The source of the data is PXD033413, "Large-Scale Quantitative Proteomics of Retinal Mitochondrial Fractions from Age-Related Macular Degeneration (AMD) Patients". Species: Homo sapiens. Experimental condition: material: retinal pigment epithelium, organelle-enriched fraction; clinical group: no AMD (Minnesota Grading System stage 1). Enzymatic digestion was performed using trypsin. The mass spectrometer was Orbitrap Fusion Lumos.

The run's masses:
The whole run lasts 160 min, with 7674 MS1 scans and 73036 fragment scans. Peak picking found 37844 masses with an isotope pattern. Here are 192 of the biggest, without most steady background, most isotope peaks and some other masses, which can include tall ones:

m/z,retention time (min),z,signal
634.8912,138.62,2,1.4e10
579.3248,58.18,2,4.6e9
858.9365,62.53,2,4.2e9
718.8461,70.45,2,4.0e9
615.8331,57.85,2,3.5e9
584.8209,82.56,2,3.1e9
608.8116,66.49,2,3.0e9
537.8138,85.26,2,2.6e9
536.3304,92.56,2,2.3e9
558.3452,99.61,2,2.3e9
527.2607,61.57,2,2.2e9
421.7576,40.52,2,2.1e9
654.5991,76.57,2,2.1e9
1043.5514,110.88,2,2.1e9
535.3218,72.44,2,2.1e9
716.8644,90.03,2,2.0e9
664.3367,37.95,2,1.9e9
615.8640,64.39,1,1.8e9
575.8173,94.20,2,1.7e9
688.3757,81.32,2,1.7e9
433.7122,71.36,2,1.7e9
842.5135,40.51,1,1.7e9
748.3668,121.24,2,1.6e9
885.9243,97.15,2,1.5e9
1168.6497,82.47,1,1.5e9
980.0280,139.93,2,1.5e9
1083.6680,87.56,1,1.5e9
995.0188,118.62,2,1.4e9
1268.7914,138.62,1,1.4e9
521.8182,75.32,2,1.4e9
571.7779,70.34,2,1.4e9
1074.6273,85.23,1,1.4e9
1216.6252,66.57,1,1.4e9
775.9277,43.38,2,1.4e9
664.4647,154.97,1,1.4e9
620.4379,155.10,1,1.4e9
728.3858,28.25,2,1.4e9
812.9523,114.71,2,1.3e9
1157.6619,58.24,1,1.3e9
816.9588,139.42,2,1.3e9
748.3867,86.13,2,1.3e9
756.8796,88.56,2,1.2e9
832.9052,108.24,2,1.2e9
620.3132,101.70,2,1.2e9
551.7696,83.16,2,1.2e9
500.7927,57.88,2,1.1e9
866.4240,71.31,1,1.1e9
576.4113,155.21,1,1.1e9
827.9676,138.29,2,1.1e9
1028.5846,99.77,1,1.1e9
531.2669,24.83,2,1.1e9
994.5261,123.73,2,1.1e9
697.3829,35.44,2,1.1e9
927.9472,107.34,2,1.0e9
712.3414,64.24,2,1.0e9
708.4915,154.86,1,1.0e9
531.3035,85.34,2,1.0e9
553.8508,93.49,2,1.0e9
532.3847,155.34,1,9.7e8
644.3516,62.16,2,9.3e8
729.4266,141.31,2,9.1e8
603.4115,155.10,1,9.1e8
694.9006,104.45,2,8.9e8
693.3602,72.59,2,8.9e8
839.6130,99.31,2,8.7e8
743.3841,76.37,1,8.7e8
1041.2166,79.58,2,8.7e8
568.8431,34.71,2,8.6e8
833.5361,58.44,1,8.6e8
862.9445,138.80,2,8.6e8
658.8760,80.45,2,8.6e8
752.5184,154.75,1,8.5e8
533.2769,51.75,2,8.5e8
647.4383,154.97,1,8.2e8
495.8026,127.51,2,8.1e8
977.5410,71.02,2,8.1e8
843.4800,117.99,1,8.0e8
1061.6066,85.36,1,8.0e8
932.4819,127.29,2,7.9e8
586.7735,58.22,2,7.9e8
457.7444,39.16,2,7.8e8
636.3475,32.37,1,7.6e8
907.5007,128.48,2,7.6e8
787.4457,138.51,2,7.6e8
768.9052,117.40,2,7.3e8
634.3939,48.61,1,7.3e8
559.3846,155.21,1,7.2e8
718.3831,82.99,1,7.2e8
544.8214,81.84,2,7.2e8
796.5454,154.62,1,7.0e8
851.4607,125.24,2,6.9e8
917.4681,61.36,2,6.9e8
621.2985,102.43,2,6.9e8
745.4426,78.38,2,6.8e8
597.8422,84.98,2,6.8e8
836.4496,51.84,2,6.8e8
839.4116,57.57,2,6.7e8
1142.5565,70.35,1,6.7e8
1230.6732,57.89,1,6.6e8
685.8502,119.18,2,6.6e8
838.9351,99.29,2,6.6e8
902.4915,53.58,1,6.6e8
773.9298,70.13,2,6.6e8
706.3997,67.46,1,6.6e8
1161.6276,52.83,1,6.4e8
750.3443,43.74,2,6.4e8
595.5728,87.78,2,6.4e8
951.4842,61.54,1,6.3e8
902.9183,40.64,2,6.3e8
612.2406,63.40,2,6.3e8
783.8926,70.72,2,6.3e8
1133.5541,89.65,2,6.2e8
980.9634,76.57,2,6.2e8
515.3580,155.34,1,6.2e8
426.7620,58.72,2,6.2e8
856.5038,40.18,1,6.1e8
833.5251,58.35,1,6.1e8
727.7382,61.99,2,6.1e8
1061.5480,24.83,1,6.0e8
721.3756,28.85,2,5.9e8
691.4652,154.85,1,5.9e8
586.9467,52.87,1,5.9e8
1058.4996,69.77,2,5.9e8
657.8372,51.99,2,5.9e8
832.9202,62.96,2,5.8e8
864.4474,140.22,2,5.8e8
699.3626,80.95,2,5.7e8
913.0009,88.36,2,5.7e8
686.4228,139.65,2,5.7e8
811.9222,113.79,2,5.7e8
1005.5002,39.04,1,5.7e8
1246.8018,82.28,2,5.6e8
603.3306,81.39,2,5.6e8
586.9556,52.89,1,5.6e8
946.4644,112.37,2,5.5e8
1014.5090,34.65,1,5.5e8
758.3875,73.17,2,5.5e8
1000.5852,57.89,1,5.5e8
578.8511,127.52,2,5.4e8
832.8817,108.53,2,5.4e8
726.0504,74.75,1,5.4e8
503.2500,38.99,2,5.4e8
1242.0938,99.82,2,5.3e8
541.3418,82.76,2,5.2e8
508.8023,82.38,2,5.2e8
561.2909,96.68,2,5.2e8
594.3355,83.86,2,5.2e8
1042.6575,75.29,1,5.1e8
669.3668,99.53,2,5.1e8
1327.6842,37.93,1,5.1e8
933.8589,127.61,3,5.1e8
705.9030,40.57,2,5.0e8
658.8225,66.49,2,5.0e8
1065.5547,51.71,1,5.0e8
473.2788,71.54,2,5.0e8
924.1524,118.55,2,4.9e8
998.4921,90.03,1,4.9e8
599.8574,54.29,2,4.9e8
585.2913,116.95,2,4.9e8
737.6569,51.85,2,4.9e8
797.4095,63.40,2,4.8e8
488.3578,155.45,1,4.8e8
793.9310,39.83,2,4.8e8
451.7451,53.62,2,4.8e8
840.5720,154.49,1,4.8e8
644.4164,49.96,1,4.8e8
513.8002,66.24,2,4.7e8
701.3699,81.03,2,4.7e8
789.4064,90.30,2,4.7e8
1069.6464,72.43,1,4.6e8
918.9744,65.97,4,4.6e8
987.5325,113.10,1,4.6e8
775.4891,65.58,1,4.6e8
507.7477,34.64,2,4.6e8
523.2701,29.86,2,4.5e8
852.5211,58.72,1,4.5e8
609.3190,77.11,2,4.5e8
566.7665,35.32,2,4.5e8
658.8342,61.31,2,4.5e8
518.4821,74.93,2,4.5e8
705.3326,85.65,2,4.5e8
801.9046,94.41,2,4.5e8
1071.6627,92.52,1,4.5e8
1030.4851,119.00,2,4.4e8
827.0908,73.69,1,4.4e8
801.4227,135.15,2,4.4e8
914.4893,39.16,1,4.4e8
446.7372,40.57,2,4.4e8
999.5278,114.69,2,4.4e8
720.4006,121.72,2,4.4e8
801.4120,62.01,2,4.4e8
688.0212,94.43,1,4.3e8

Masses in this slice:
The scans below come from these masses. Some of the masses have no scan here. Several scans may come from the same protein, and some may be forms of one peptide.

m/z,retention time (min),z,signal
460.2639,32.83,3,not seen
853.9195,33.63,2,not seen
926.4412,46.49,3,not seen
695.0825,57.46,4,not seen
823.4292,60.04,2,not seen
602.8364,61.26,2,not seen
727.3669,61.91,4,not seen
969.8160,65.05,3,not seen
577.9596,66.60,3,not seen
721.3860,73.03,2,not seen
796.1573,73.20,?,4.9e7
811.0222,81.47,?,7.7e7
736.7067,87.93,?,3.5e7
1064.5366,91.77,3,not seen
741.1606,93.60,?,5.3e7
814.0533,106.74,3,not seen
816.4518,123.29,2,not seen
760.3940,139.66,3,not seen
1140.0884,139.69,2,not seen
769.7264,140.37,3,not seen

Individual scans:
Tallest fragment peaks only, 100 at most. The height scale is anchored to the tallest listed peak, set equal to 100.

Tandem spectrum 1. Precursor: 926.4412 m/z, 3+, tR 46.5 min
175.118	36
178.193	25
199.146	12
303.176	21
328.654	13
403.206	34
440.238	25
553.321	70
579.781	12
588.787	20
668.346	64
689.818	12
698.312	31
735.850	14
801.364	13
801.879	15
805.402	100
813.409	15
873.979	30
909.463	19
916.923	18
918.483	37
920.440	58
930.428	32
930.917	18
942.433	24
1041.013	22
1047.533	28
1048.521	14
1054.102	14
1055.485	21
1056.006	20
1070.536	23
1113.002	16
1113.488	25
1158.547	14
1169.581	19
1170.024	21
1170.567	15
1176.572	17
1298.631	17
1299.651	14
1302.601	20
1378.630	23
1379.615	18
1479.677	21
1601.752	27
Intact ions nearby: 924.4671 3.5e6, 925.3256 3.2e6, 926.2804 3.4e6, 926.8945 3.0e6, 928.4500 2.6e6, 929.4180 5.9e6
Proposed peptides:
1) [Glu->pyro-Glu]-EDDSIRPFKVETSDEEIHDLHQR (moderate, 75%)
2) another sequence or form (very weak, 25%)
Protein: Epoxide hydrolase 1 (EPHX1, P07099), if the peptide is right
Matched peaks:
175.118  y1
303.176  y2
440.238  y3
553.321  y4
668.346  y5
805.402  y6
403.206  y6 2+
918.483  y7
1047.533  y8
1176.572  y9
588.787  y9 2+
1378.630  y11
689.818  y11 2+
1479.677  y12
698.312  b6
942.433  b8
1070.536  b9
1169.581  b10
1298.631  b11
1601.752  b14
801.364  b14 2+
930.428  b16 2+
1055.485  b18 2+
1113.002  b19 2+
1158.547  y9-H2O
579.781  y9-H2O 2+
920.440  parent-H2O 3+

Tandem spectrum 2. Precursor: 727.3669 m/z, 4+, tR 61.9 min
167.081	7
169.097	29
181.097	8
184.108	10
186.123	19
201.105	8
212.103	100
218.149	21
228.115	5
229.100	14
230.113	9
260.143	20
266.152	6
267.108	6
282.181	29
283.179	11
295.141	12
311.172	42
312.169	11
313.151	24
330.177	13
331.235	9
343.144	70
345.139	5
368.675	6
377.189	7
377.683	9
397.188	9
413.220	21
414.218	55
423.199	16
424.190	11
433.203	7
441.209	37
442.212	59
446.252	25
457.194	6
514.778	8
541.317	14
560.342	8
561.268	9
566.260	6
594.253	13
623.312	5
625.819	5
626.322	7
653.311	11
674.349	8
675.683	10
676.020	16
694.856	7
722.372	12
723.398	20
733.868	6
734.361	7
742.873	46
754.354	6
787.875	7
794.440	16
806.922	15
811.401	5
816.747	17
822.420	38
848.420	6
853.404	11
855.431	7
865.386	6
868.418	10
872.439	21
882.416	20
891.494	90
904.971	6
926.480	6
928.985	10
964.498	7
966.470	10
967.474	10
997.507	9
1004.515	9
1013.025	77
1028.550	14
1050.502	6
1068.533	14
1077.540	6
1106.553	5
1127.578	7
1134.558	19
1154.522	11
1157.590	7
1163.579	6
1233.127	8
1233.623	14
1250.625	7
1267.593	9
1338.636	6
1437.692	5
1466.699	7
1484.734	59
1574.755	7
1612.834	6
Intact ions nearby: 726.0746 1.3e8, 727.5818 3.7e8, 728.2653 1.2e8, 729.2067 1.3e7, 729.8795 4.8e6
Proposed peptides:
1) MPNVPNTQPAIMKPTEEHPAYTQIAK (very strong, 99%)
Protein: Secretory carrier-associated membrane protein 1 (SCAMP1, O15126)
Matched peaks:
218.149  y2
331.235  y3
560.342  y5
723.398  y6
794.440  y7
891.494  y8
446.252  y8 2+
1028.550  y9
514.778  y9 2+
1157.590  y10
1484.734  y13
742.873  y13 2+
1612.834  y14
806.922  y14 2+
872.439  y15 2+
928.985  y16 2+
964.498  y17 2+
1013.025  y18 2+
675.683  y18 3+
1127.578  y20 2+
1233.127  y22 2+
822.420  y22 3+
229.100  b2
343.144  b3
442.212  b4
653.311  b6
754.354  b7
882.416  b8
1050.502  b10
1163.579  b11
733.868  y13-H2O 2+
734.361  y13-NH3 2+
1004.515  y18-NH3 2+
1068.533  y19-NH3 2+
865.386  b8-NH3
201.105  a2
414.218  a4
169.097  internal-PA
184.108  internal-PN-CO
212.103  internal-PN
230.113  internal-TQ
260.143  internal-MK
267.108  internal-EH
282.181  internal-PAI
295.141  internal-PNT-H2O
311.172  internal-PNV
313.151  internal-PNT
413.220  internal-PAIM
441.209  internal-PNTQ
457.194  internal-PTEE
541.317  internal-PAIMK
561.268  internal-PAYTQ
594.253  internal-PTEEH
623.312  internal-PNVPNT
674.349  internal-PAYTQI
676.020  y18 3+ isotope
1233.623  y22 2+ isotope

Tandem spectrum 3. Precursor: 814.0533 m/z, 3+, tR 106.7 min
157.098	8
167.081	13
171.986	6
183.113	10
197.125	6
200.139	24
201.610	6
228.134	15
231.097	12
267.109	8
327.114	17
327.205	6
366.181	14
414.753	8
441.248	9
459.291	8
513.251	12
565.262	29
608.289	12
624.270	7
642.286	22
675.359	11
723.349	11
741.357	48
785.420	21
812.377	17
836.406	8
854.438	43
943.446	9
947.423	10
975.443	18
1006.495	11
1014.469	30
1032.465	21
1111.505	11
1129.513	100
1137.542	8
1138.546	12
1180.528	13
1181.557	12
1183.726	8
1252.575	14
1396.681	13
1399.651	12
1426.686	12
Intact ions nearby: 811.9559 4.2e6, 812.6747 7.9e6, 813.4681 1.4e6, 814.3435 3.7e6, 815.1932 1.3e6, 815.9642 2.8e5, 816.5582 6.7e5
Proposed peptides:
1) EHVFEVIC[Carbamidomethyl]PSIPGYGFSEASSK (very strong, 99%)
Protein: Epoxide hydrolase 1 (EPHX1, P07099)
Matched peaks:
608.289  y6
812.377  y8
975.443  y9
1032.465  y10
1129.513  y11
565.262  y11 2+
1426.686  y14
267.109  b2
366.181  b3
513.251  b4
642.286  b5
741.357  b6
854.438  b7
1014.469  b8
624.270  b5-H2O
723.349  b6-H2O

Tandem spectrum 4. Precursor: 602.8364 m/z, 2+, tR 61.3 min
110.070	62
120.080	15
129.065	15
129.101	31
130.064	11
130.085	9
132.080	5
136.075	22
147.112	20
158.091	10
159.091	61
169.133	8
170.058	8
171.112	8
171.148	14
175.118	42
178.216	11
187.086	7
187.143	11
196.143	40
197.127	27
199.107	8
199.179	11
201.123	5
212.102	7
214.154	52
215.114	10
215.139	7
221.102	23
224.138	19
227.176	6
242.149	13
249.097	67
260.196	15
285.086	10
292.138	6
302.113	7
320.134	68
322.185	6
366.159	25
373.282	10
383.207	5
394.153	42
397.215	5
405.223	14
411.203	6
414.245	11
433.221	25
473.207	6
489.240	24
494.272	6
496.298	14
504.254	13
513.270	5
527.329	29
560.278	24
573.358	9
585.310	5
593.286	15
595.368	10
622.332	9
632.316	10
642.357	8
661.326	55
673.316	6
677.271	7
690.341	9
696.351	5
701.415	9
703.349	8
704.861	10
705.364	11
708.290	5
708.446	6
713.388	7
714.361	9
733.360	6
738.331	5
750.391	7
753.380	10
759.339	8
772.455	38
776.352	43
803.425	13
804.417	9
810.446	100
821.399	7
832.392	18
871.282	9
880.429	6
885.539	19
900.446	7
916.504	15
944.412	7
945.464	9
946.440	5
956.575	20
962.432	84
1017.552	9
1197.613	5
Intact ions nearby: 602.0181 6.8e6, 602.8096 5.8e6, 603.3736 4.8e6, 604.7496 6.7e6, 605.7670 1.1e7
Proposed peptides:
1) [Glu->pyro-Glu]-EHALAQAELLK (moderate, 70%)
2) another sequence or form (very weak, 30%)
Protein: Secretory carrier-associated membrane protein 1 (SCAMP1, O15126), if the peptide is right
Matched peaks:
147.112  y1
260.196  y2
373.282  y3
573.358  y5
701.415  y6
772.455  y7
885.539  y8
956.575  y9
249.097  b2
320.134  b3
433.221  b4
504.254  b5
632.316  b6
703.349  b7
832.392  b8
129.101  y1-H2O
130.085  y1-NH3
221.102  a2
292.138  a3
405.223  a4
322.185  internal-HAL
110.070  H immonium

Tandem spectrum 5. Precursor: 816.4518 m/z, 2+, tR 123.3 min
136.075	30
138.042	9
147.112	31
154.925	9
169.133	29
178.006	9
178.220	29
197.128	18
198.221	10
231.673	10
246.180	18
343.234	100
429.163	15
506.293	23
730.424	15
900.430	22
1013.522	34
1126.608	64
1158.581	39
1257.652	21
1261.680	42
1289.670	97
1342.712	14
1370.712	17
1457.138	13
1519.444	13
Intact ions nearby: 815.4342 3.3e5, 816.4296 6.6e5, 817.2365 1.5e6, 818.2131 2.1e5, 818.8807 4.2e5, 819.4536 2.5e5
Proposed peptides:
1) GLTERDVELLYPVK (strong, 90%)
Protein: Epoxide hydrolase 1 (EPHX1, P07099)
Matched peaks:
147.112  y1
246.180  y2
343.234  y3
506.293  y4
900.430  b8
1013.522  b9
1126.608  b10
1289.670  b11
1261.680  a11
169.133  internal-PV-CO
197.128  internal-PV
136.075  Y immonium

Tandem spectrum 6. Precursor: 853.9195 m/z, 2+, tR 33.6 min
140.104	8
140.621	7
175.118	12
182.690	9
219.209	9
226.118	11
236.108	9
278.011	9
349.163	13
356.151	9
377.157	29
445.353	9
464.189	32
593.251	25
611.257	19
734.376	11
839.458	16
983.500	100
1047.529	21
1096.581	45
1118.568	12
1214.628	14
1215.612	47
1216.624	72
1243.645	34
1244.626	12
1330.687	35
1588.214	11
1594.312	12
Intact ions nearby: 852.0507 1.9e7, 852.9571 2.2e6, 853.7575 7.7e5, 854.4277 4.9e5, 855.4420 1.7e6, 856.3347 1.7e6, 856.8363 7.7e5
Proposed peptides:
1) [Gln->pyro-Glu]-QQHSFIGSTNNHVVR (very strong, 99%)
Protein: Plakophilin-4 (PKP4, Q99569)
Matched peaks:
175.118  y1
983.500  y9
1096.581  y10
1243.645  y11
1330.687  y12
734.376  y13 2+
377.157  b3
464.189  b4
611.257  b5
593.251  b5-H2O
349.163  a3

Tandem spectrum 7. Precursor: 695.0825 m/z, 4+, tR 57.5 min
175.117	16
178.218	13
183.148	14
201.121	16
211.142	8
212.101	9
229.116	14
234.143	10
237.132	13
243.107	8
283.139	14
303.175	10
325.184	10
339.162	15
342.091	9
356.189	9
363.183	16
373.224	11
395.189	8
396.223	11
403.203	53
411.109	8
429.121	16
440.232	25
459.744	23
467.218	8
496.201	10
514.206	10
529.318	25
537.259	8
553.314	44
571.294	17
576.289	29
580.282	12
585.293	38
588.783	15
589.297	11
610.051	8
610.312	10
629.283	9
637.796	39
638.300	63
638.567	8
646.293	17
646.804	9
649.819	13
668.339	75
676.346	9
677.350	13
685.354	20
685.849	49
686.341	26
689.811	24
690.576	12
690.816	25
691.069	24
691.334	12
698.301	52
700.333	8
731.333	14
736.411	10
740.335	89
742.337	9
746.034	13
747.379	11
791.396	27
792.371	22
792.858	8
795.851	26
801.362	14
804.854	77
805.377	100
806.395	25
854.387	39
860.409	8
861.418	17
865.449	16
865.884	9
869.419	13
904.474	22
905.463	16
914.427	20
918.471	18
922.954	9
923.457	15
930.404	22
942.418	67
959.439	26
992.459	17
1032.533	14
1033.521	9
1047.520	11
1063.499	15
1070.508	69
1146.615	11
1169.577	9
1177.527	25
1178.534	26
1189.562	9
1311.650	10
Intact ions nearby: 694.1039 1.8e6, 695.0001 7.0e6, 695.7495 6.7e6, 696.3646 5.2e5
Proposed peptides:
1) [Glu->pyro-Glu]-EDDSIRPFKVETSDEEIHDLHQR (moderate, 70%)
2) another sequence or form (very weak, 30%)
Protein: Epoxide hydrolase 1 (EPHX1, P07099), if the peptide is right
Matched peaks:
175.117  y1
303.175  y2
440.232  y3
553.314  y4
668.339  y5
403.203  y6 2+
918.471  y7
459.744  y7 2+
1047.520  y8
588.783  y9 2+
646.293  y10 2+
689.811  y11 2+
740.335  y12 2+
804.854  y13 2+
854.387  y14 2+
746.034  y18 3+
342.091  b3
429.121  b4
698.301  b6
942.418  b8
1070.508  b9
1169.577  b10
585.293  b10 2+
649.819  b11 2+
700.333  b12 2+
801.362  b14 2+
865.884  b15 2+
930.404  b16 2+
742.337  b19 3+
731.333  y12-H2O 2+
795.851  y13-H2O 2+
411.109  b4-H2O
576.289  b10-H2O 2+
691.334  b12-H2O 2+
792.371  b14-H2O 2+
792.858  b14-NH3 2+
914.427  a8
690.576  parent-H2O 4+
690.816  parent-NH3 4+
201.121  internal-SI
229.116  internal-VE
529.318  internal-RPFK
691.069  parent-NH3 4+ isotope

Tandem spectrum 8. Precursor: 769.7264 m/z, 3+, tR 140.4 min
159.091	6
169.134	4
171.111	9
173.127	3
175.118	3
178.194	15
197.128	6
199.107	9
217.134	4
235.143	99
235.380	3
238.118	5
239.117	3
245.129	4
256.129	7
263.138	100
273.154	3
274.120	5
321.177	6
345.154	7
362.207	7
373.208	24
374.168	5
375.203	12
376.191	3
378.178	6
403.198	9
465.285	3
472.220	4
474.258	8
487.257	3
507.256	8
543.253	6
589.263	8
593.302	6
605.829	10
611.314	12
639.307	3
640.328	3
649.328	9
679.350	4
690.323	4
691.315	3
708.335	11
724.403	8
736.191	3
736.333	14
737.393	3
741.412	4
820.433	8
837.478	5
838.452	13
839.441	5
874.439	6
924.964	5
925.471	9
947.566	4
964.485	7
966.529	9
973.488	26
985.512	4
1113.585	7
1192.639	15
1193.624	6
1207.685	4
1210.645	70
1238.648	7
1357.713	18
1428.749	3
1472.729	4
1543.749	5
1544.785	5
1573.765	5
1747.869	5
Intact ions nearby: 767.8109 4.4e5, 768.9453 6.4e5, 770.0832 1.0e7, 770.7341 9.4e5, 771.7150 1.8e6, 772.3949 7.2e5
Proposed peptides:
1) VYVPTGFS[Formyl]AFPFELLHTPEK (strong, 85%)
2) another sequence or form (very weak, 15%)
Protein: Epoxide hydrolase 1 (EPHX1, P07099)
Matched peaks:
373.208  y3
474.258  y4
611.314  y5
724.403  y6
837.478  y7
966.529  y8
1113.585  y9
1210.645  y10
605.829  y10 2+
1357.713  y11
679.350  y11 2+
1428.749  y12
1747.869  y15
874.439  y15 2+
924.964  y16 2+
973.488  y17 2+
649.328  y17 3+
263.138  b2
362.207  b3
593.302  y5-H2O
1192.639  y10-H2O
1193.624  y10-NH3
964.485  y17-H2O 2+
245.129  b2-H2O
235.143  a2
169.134  internal-VP-CO
171.111  internal-PT-CO
197.128  internal-VP
199.107  internal-PT
238.118  internal-PTG-H2O
256.129  internal-PTG
374.168  internal-PFE
403.198  internal-PTGF
487.257  internal-PFEL
589.263  internal-PTGFS[Formyl]A
737.393  internal-PFELLH
925.471  y16 2+ isotope

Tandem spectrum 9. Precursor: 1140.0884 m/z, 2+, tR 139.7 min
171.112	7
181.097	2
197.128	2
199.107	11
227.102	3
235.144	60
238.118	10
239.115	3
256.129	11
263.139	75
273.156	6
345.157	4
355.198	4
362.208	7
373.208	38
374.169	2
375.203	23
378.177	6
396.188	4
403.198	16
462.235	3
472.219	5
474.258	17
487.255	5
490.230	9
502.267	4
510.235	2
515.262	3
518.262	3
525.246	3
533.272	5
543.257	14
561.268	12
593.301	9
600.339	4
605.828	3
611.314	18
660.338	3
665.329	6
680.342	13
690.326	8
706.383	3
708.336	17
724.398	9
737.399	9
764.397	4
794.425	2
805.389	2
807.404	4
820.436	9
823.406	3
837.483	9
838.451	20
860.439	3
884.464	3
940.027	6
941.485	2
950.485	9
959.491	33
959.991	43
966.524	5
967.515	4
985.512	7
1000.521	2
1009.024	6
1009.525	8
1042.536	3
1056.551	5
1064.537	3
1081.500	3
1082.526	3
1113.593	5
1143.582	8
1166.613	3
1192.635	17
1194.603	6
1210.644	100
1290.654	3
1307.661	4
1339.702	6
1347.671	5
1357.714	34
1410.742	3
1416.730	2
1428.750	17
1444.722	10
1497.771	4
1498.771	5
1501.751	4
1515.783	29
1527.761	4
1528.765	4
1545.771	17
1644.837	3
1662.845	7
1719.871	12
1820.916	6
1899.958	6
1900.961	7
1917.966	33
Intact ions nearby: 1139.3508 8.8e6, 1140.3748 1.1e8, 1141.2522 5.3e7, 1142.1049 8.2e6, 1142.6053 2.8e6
Against scan 8, this peptide measures about 28.00 Da lighter. The peaks in common include that scan's y6, y7, y8, y9, y10, y10 2+, y11 and y12. Shifted by that mass, divided by the ion's charge: that scan's y15 to 1719.871, y15 2+ to 860.439, y17 2+ to 959.491.
Proposed peptides:
1) VYVPTGFSAFPFELLHTPEK (very strong, 99%)
Protein: Epoxide hydrolase 1 (EPHX1, P07099)
Matched peaks:
373.208  y3
474.258  y4
611.314  y5
724.398  y6
837.483  y7
966.524  y8
1113.593  y9
1210.644  y10
605.828  y10 2+
1357.714  y11
1428.750  y12
1515.783  y13
1662.845  y14
1719.871  y15
860.439  y15 2+
1820.916  y16
1917.966  y17
959.491  y17 2+
1009.024  y18 2+
263.139  b2
362.208  b3
764.397  b7
355.198  y3-H2O
593.301  y5-H2O
706.383  y6-H2O
1192.635  y10-H2O
1339.702  y11-H2O
1410.742  y12-H2O
1497.771  y13-H2O
1644.837  y14-H2O
1899.958  y17-H2O
1900.961  y17-NH3
950.485  y17-H2O 2+
235.144  a2
171.112  internal-PT-CO
181.097  internal-PT-H2O
197.128  internal-VP
199.107  internal-PT
227.102  internal-PE
238.118  internal-PTG-H2O
239.115  internal-HT
256.129  internal-PTG
374.169  internal-PFE
403.198  internal-PTGF
487.255  internal-PFEL
490.230  internal-PTGFS
561.268  internal-PTGFSA
600.339  internal-PFELL
737.399  internal-PFELLH
959.991  y17 2+ isotope
1009.525  y18 2+ isotope
1498.771  y13-H2O isotope

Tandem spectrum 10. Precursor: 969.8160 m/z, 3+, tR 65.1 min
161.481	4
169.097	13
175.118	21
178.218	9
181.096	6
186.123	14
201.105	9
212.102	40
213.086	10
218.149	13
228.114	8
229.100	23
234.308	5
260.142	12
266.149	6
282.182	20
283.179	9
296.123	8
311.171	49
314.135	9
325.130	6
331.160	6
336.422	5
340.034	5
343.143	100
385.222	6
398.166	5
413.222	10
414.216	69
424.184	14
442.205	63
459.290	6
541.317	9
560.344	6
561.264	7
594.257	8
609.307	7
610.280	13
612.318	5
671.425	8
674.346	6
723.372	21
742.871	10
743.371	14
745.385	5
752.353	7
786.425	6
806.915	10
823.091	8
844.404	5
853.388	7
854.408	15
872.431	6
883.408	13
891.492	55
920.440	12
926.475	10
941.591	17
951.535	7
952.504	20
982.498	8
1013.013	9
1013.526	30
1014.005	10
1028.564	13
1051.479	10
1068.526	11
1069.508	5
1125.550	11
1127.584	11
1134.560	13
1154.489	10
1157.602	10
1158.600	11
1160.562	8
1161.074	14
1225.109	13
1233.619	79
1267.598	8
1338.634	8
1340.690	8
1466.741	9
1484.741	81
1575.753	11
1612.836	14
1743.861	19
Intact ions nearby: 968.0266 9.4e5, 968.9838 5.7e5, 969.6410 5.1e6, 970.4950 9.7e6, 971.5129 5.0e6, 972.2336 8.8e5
Against scan 2, the neutral mass is about 0.99 Da heavier. Recurring here: scan 2's y10, y13, y13 2+, y14, y14 2+, y15 2+, y18 2+ and y20 2+. Moved by the same mass, divided by the ion's charge: that scan's b8 to 883.408, b10 to 1051.479, y22 2+ to 1233.619.
Proposed peptides:
1) MPNVPN[Deamidated]TQPAIMKPTEEHPAYTQIAK (strong, 95%)
Protein: Secretory carrier-associated membrane protein 1 (SCAMP1, O15126)
Matched peaks:
218.149  y2
459.290  y4
560.344  y5
891.492  y8
1028.564  y9
1157.602  y10
1484.741  y13
742.871  y13 2+
1612.836  y14
806.915  y14 2+
1743.861  y15
872.431  y15 2+
1013.013  y18 2+
1127.584  y20 2+
1233.619  y22 2+
229.100  b2
343.143  b3
442.205  b4
883.408  b8
1051.479  b10
1466.741  y13-H2O
1068.526  y19-NH3 2+
1225.109  y22-NH3 2+
325.130  b3-H2O
201.105  a2
414.216  a4
169.097  internal-PA
212.102  internal-PN
213.086  internal-PN[Deamidated]
260.142  internal-MK
282.182  internal-PAI
296.123  internal-PN[Deamidated]T-H2O
311.171  internal-PNV
314.135  internal-PN[Deamidated]T
413.222  internal-PAIM
541.317  internal-PAIMK
561.264  internal-PAYTQ
610.280  internal-PN[Deamidated]TQPA
674.346  internal-PAYTQI
743.371  y13 2+ isotope
1158.600  y10 isotope

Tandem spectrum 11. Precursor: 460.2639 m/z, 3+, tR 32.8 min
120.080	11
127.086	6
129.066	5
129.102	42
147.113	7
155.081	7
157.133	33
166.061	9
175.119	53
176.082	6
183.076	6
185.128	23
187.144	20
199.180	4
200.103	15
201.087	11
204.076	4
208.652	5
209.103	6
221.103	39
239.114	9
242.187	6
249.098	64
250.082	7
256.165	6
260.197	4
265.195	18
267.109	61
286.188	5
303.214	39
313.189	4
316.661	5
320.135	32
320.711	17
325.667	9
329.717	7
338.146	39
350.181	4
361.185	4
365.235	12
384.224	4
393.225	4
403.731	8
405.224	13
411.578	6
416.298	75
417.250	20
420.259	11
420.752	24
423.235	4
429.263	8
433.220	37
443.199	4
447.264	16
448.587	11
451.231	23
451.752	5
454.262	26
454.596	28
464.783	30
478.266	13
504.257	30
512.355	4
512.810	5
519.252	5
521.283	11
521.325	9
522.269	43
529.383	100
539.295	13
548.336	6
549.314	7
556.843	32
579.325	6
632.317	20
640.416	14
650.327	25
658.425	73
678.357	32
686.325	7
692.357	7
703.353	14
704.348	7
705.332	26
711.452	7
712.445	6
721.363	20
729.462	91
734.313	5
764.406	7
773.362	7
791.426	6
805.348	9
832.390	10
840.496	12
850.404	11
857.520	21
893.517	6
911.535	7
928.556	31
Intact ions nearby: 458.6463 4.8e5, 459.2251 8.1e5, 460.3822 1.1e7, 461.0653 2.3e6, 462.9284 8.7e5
Proposed peptides:
1) EHALAQAELLKR (very strong, 99%)
Protein: Secretory carrier-associated membrane protein 1 (SCAMP1, O15126)
Matched peaks:
175.119  y1
303.214  y2
416.298  y3
208.652  y3 2+
529.383  y4
265.195  y4 2+
658.425  y5
329.717  y5 2+
729.462  y6
365.235  y6 2+
857.520  y7
429.263  y7 2+
928.556  y8
464.783  y8 2+
521.325  y9 2+
556.843  y10 2+
417.250  y11 3+
267.109  b2
338.146  b3
451.231  b4
522.269  b5
650.327  b6
325.667  b6 2+
721.363  b7
361.185  b7 2+
850.404  b8
286.188  y2-NH3
512.355  y4-NH3
640.416  y5-H2O
320.711  y5-H2O 2+
711.452  y6-H2O
840.496  y7-NH3
420.259  y7-H2O 2+
420.752  y7-NH3 2+
911.535  y8-NH3
512.810  y9-NH3 2+
249.098  b2-H2O
320.135  b3-H2O
433.220  b4-H2O
504.257  b5-H2O
632.317  b6-H2O
316.661  b6-H2O 2+
703.353  b7-H2O
832.390  b8-H2O
239.114  a2
423.235  a4
454.262  parent-H2O 3+
157.133  internal-AL-CO
183.076  internal-AE-H2O
185.128  internal-AL
200.103  internal-AQ
201.087  internal-AE
209.103  internal-HA
242.187  internal-LK
256.165  internal-ALA
313.189  internal-LAQ
384.224  internal-ALAQ
393.225  internal-HALA
454.596  parent-H2O 3+ isotope

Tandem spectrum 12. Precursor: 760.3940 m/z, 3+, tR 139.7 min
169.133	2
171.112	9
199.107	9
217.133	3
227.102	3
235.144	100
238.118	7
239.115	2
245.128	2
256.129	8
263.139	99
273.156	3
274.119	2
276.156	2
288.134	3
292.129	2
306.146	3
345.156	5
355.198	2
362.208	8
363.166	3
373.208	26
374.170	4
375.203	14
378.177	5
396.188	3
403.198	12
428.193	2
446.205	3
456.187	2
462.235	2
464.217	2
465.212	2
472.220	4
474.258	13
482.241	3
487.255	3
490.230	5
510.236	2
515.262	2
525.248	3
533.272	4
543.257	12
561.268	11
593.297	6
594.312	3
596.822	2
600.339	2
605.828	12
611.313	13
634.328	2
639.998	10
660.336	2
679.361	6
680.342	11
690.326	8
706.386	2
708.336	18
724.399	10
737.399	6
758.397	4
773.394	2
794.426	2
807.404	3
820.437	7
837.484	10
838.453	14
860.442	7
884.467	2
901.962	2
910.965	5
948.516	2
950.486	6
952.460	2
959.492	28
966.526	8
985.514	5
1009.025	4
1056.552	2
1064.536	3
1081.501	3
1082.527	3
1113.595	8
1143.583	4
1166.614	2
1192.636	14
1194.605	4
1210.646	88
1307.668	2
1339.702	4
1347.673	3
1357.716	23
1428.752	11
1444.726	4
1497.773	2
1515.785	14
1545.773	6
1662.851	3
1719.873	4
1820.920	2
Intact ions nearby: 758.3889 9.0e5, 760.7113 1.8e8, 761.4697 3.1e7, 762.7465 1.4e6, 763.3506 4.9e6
The same neutral mass as scan 9, in a different charge state and at about the same time. The peaks in common include scan 9's y12, y13, y14, y15, y15 2+, y16, y17 2+ and y18 2+.
Proposed peptides:
1) VYVPTGFSAFPFELLHTPEK (very strong, 99%)
Protein: Epoxide hydrolase 1 (EPHX1, P07099)
Matched peaks:
276.156  y2
373.208  y3
474.258  y4
611.313  y5
724.399  y6
837.484  y7
966.526  y8
1113.595  y9
1210.646  y10
605.828  y10 2+
1357.716  y11
679.361  y11 2+
1428.752  y12
1515.785  y13
758.397  y13 2+
1662.851  y14
1719.873  y15
860.442  y15 2+
1820.920  y16
910.965  y16 2+
959.492  y17 2+
639.998  y17 3+
1009.025  y18 2+
263.139  b2
362.208  b3
355.198  y3-H2O
706.386  y6-H2O
948.516  y8-H2O
1192.636  y10-H2O
596.822  y10-H2O 2+
1339.702  y11-H2O
1497.773  y13-H2O
901.962  y16-H2O 2+
950.486  y17-H2O 2+
245.128  b2-H2O
235.144  a2
171.112  internal-PT-CO
199.107  internal-PT
227.102  internal-PE
238.118  internal-PTG-H2O
239.115  internal-HT
256.129  internal-PTG
274.119  internal-GFS-H2O
288.134  internal-TGF-H2O
292.129  internal-GFS
306.146  internal-TGF
363.166  internal-GFSA
374.170  internal-PFE
403.198  internal-PTGF
465.212  internal-HTPE
487.255  internal-PFEL
490.230  internal-PTGFS
561.268  internal-PTGFSA
600.339  internal-PFELL
737.399  internal-PFELLH

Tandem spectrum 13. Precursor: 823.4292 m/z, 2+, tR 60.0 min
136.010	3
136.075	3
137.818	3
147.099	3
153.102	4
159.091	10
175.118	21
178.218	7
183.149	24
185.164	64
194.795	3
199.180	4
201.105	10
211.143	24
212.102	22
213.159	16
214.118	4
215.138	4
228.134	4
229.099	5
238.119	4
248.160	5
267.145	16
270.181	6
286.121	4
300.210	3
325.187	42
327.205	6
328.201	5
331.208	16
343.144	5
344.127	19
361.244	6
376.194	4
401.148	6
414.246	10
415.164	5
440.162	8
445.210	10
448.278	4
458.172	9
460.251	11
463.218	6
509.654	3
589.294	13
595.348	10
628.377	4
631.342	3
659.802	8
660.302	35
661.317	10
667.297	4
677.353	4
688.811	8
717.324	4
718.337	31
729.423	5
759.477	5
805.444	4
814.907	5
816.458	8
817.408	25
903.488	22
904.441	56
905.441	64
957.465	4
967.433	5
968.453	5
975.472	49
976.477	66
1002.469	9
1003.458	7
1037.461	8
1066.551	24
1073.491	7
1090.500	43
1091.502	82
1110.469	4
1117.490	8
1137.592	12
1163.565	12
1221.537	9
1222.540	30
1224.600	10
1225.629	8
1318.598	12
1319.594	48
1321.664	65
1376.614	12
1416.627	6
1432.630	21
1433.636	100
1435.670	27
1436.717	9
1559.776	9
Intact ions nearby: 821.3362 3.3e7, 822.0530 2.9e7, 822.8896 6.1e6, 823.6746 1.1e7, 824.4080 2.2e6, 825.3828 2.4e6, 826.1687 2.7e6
Proposed peptides:
1) PLNPSAYSSTTLPAAR (very strong, 99%)
Protein: Plakophilin-4 (PKP4, Q99569)
Matched peaks:
175.118  y1
414.246  y4
628.377  y6
729.423  y7
816.458  y8
903.488  y9
1066.551  y10
1137.592  y11
1321.664  y13
211.143  b2
325.187  b3
183.149  a2
814.907  parent-NH3 2+
136.075  Y immonium

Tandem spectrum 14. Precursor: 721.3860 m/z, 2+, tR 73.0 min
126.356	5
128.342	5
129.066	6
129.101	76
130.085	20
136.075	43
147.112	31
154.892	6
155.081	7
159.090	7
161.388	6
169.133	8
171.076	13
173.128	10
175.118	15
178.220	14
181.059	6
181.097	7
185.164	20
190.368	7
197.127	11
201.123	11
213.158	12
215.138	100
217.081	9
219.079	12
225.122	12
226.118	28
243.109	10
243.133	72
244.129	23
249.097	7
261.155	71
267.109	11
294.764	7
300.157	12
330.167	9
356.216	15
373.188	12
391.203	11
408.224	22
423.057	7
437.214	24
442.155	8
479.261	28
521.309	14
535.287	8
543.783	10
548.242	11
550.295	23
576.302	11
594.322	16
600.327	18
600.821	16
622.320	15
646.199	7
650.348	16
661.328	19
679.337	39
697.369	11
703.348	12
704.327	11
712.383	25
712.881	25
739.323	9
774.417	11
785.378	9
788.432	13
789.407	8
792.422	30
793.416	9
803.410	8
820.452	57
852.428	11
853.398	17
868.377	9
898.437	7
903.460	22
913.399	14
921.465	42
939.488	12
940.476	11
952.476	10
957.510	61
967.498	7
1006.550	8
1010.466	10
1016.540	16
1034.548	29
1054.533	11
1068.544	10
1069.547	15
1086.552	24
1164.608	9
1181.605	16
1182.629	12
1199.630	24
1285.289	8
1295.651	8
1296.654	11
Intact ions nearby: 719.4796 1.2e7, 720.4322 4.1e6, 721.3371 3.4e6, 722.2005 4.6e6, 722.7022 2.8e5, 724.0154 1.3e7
Proposed peptides:
1) EIIEHGIELFNK (very strong, 99%)
Protein: Brefeldin A-inhibited guanine nucleotide-exchange protein 2 (ARFGEF2, Q9Y6D5)
Matched peaks:
147.112  y1
261.155  y2
408.224  y3
521.309  y4
650.348  y5
820.452  y7
957.510  y8
479.261  y8 2+
1086.552  y9
543.783  y9 2+
1199.630  y10
600.327  y10 2+
243.133  b2
356.216  b3
622.320  b5
679.337  b6
792.422  b7
921.465  b8
1034.548  b9
1181.605  b10
1295.651  b11
129.101  y1-H2O
130.085  y1-NH3
244.129  y2-NH3
939.488  y8-H2O
940.476  y8-NH3
1068.544  y9-H2O
225.122  b2-H2O
661.328  b6-H2O
774.417  b7-H2O
903.460  b8-H2O
1016.540  b9-H2O
215.138  a2
594.322  a5
1006.550  a9
712.383  parent-H2O 2+
712.881  parent-NH3 2+
249.097  internal-EH-H2O
267.109  internal-EH
437.214  internal-IEHG
1296.654  b11 isotope

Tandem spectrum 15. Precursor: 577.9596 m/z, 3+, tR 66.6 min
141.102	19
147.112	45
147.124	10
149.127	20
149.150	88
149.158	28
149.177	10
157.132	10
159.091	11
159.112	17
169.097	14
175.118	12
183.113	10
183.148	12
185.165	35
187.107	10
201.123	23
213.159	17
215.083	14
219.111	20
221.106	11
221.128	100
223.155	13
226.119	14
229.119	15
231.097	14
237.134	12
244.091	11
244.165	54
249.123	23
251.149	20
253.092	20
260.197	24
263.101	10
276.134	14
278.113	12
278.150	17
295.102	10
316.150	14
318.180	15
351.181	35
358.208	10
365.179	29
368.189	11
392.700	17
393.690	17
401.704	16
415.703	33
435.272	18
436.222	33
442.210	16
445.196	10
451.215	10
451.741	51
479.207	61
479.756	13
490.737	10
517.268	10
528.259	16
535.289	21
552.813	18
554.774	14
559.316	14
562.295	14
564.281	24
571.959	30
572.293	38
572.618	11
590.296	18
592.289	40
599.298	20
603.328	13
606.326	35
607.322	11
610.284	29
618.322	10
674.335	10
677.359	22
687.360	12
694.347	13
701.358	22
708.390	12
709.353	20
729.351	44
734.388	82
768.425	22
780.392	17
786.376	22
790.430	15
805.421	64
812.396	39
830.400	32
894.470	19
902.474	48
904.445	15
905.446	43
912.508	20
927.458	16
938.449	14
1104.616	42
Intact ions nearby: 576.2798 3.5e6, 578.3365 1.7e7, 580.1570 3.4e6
Proposed peptides:
1) C[Pyro-carbamidomethyl]VVHIHTPAGAAVSAMK (moderate, 70%)
2) another sequence or form (very weak, 30%)
Protein: Alpha-adducin (ADD1, P35611), if the peptide is right
Matched peaks:
147.112  y1
278.150  y2
436.222  y4
535.289  y5
606.326  y6
677.359  y7
734.388  y8
805.421  y9
902.474  y10
451.741  y10 2+
479.207  b4
592.289  b5
729.351  b6
365.179  b6 2+
830.400  b7
415.703  b7 2+
927.458  b8
528.259  b10 2+
599.298  b12 2+
618.322  y13-H2O 2+
687.360  y14-NH3 2+
812.396  b7-H2O
490.737  b9-H2O 2+
554.774  b11-H2O 2+
590.296  b12-H2O 2+
215.083  a2
451.215  a4
701.358  a6
571.959  parent-H2O 3+
572.293  parent-NH3 3+
226.119  internal-PAG

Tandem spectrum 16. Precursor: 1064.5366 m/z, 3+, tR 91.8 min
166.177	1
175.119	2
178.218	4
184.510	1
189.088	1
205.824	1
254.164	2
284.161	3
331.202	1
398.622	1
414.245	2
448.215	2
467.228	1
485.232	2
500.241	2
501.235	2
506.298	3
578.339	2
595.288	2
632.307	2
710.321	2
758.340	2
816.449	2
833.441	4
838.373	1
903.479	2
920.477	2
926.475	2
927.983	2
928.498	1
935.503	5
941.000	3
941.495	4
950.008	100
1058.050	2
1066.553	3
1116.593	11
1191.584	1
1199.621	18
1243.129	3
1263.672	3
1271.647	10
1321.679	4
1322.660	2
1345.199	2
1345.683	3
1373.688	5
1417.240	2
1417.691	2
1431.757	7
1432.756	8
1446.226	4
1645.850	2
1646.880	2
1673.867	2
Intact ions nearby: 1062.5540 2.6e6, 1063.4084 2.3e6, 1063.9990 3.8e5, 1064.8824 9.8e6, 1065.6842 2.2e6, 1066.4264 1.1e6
Against scan 13, the neutral mass is about 1545.74 Da heavier. Shared peaks include scan 13's y1, y4, y8, y9, y10 and y13.
Proposed peptides:
1) TSLGSGFGSPSVTDPRPLNPSAYSSTTLPAAR (strong, 90%)
Protein: Plakophilin-4 (PKP4, Q99569)
Matched peaks:
175.119  y1
414.245  y4
816.449  y8
903.479  y9
1066.553  y10
1321.679  y13
1645.850  y16
950.008  y18 2+
1058.050  y20 2+
1199.621  y23 2+
1243.129  y24 2+
1271.647  y25 2+
1345.199  y26 2+
1373.688  y27 2+
189.088  b2
1417.691  y14-H2O
941.000  y18-H2O 2+
941.495  y18-NH3 2+
284.161  b3-H2O
485.232  b6-H2O
632.307  b7-H2O
578.339  internal-PRPLN
Probable second peptide in the scan: ESMC[Carbamidomethyl]STPAFPVSPETPYVK (2+, m/z 1063.99): y4 506.298, y7 833.441, y8 920.477, y10 1116.593, y13 1431.757

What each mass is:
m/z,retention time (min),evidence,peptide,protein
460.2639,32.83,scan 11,EHALAQAELLKR,SCAMP1
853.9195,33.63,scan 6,[Gln->pyro-Glu]-QQHSFIGSTNNHVVR,PKP4
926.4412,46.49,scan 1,[Glu->pyro-Glu]-EDDSIRPFKVETSDEEIHDLHQR (uncertain),"EPHX1, if the peptide is right"
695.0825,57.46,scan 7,[Glu->pyro-Glu]-EDDSIRPFKVETSDEEIHDLHQR (uncertain),"EPHX1, if the peptide is right"
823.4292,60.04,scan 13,PLNPSAYSSTTLPAAR,PKP4
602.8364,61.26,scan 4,[Glu->pyro-Glu]-EHALAQAELLK (uncertain),"SCAMP1, if the peptide is right"
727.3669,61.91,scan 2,MPNVPNTQPAIMKPTEEHPAYTQIAK,SCAMP1
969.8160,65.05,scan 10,MPNVPN[Deamidated]TQPAIMKPTEEHPAYTQIAK,SCAMP1
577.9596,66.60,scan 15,C[Pyro-carbamidomethyl]VVHIHTPAGAAVSAMK (uncertain),"ADD1, if the peptide is right"
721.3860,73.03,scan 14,EIIEHGIELFNK,ARFGEF2
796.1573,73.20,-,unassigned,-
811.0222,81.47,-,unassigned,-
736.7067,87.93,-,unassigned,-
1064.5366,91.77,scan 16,TSLGSGFGSPSVTDPRPLNPSAYSSTTLPAAR,PKP4
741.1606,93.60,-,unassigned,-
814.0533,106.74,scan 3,EHVFEVIC[Carbamidomethyl]PSIPGYGFSEASSK,EPHX1
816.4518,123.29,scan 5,GLTERDVELLYPVK,EPHX1
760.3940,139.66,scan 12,VYVPTGFSAFPFELLHTPEK,EPHX1
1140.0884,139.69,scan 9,VYVPTGFSAFPFELLHTPEK,EPHX1
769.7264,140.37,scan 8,VYVPTGFS[Formyl]AFPFELLHTPEK,EPHX1

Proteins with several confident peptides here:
- Scans 2, 10 and 11: 2 peptides of Secretory carrier-associated membrane protein 1 (SCAMP1, O15126). These scans cover residues 53-90 of its 338 residues. Scan 4 may belong here too.
- Scans 3, 5, 8, 9 and 12: 3 peptides of Epoxide hydrolase 1 (EPHX1, P07099). These scans cover residues 175-196, 273-286 and 392-411 of its 455 residues. Scans 1 and 7 may belong here too.
- Scans 6, 13 and 16: 3 peptides of Plakophilin-4 (PKP4, Q99569). These scans cover residues 176-190 and 239-270 of its 1192 residues.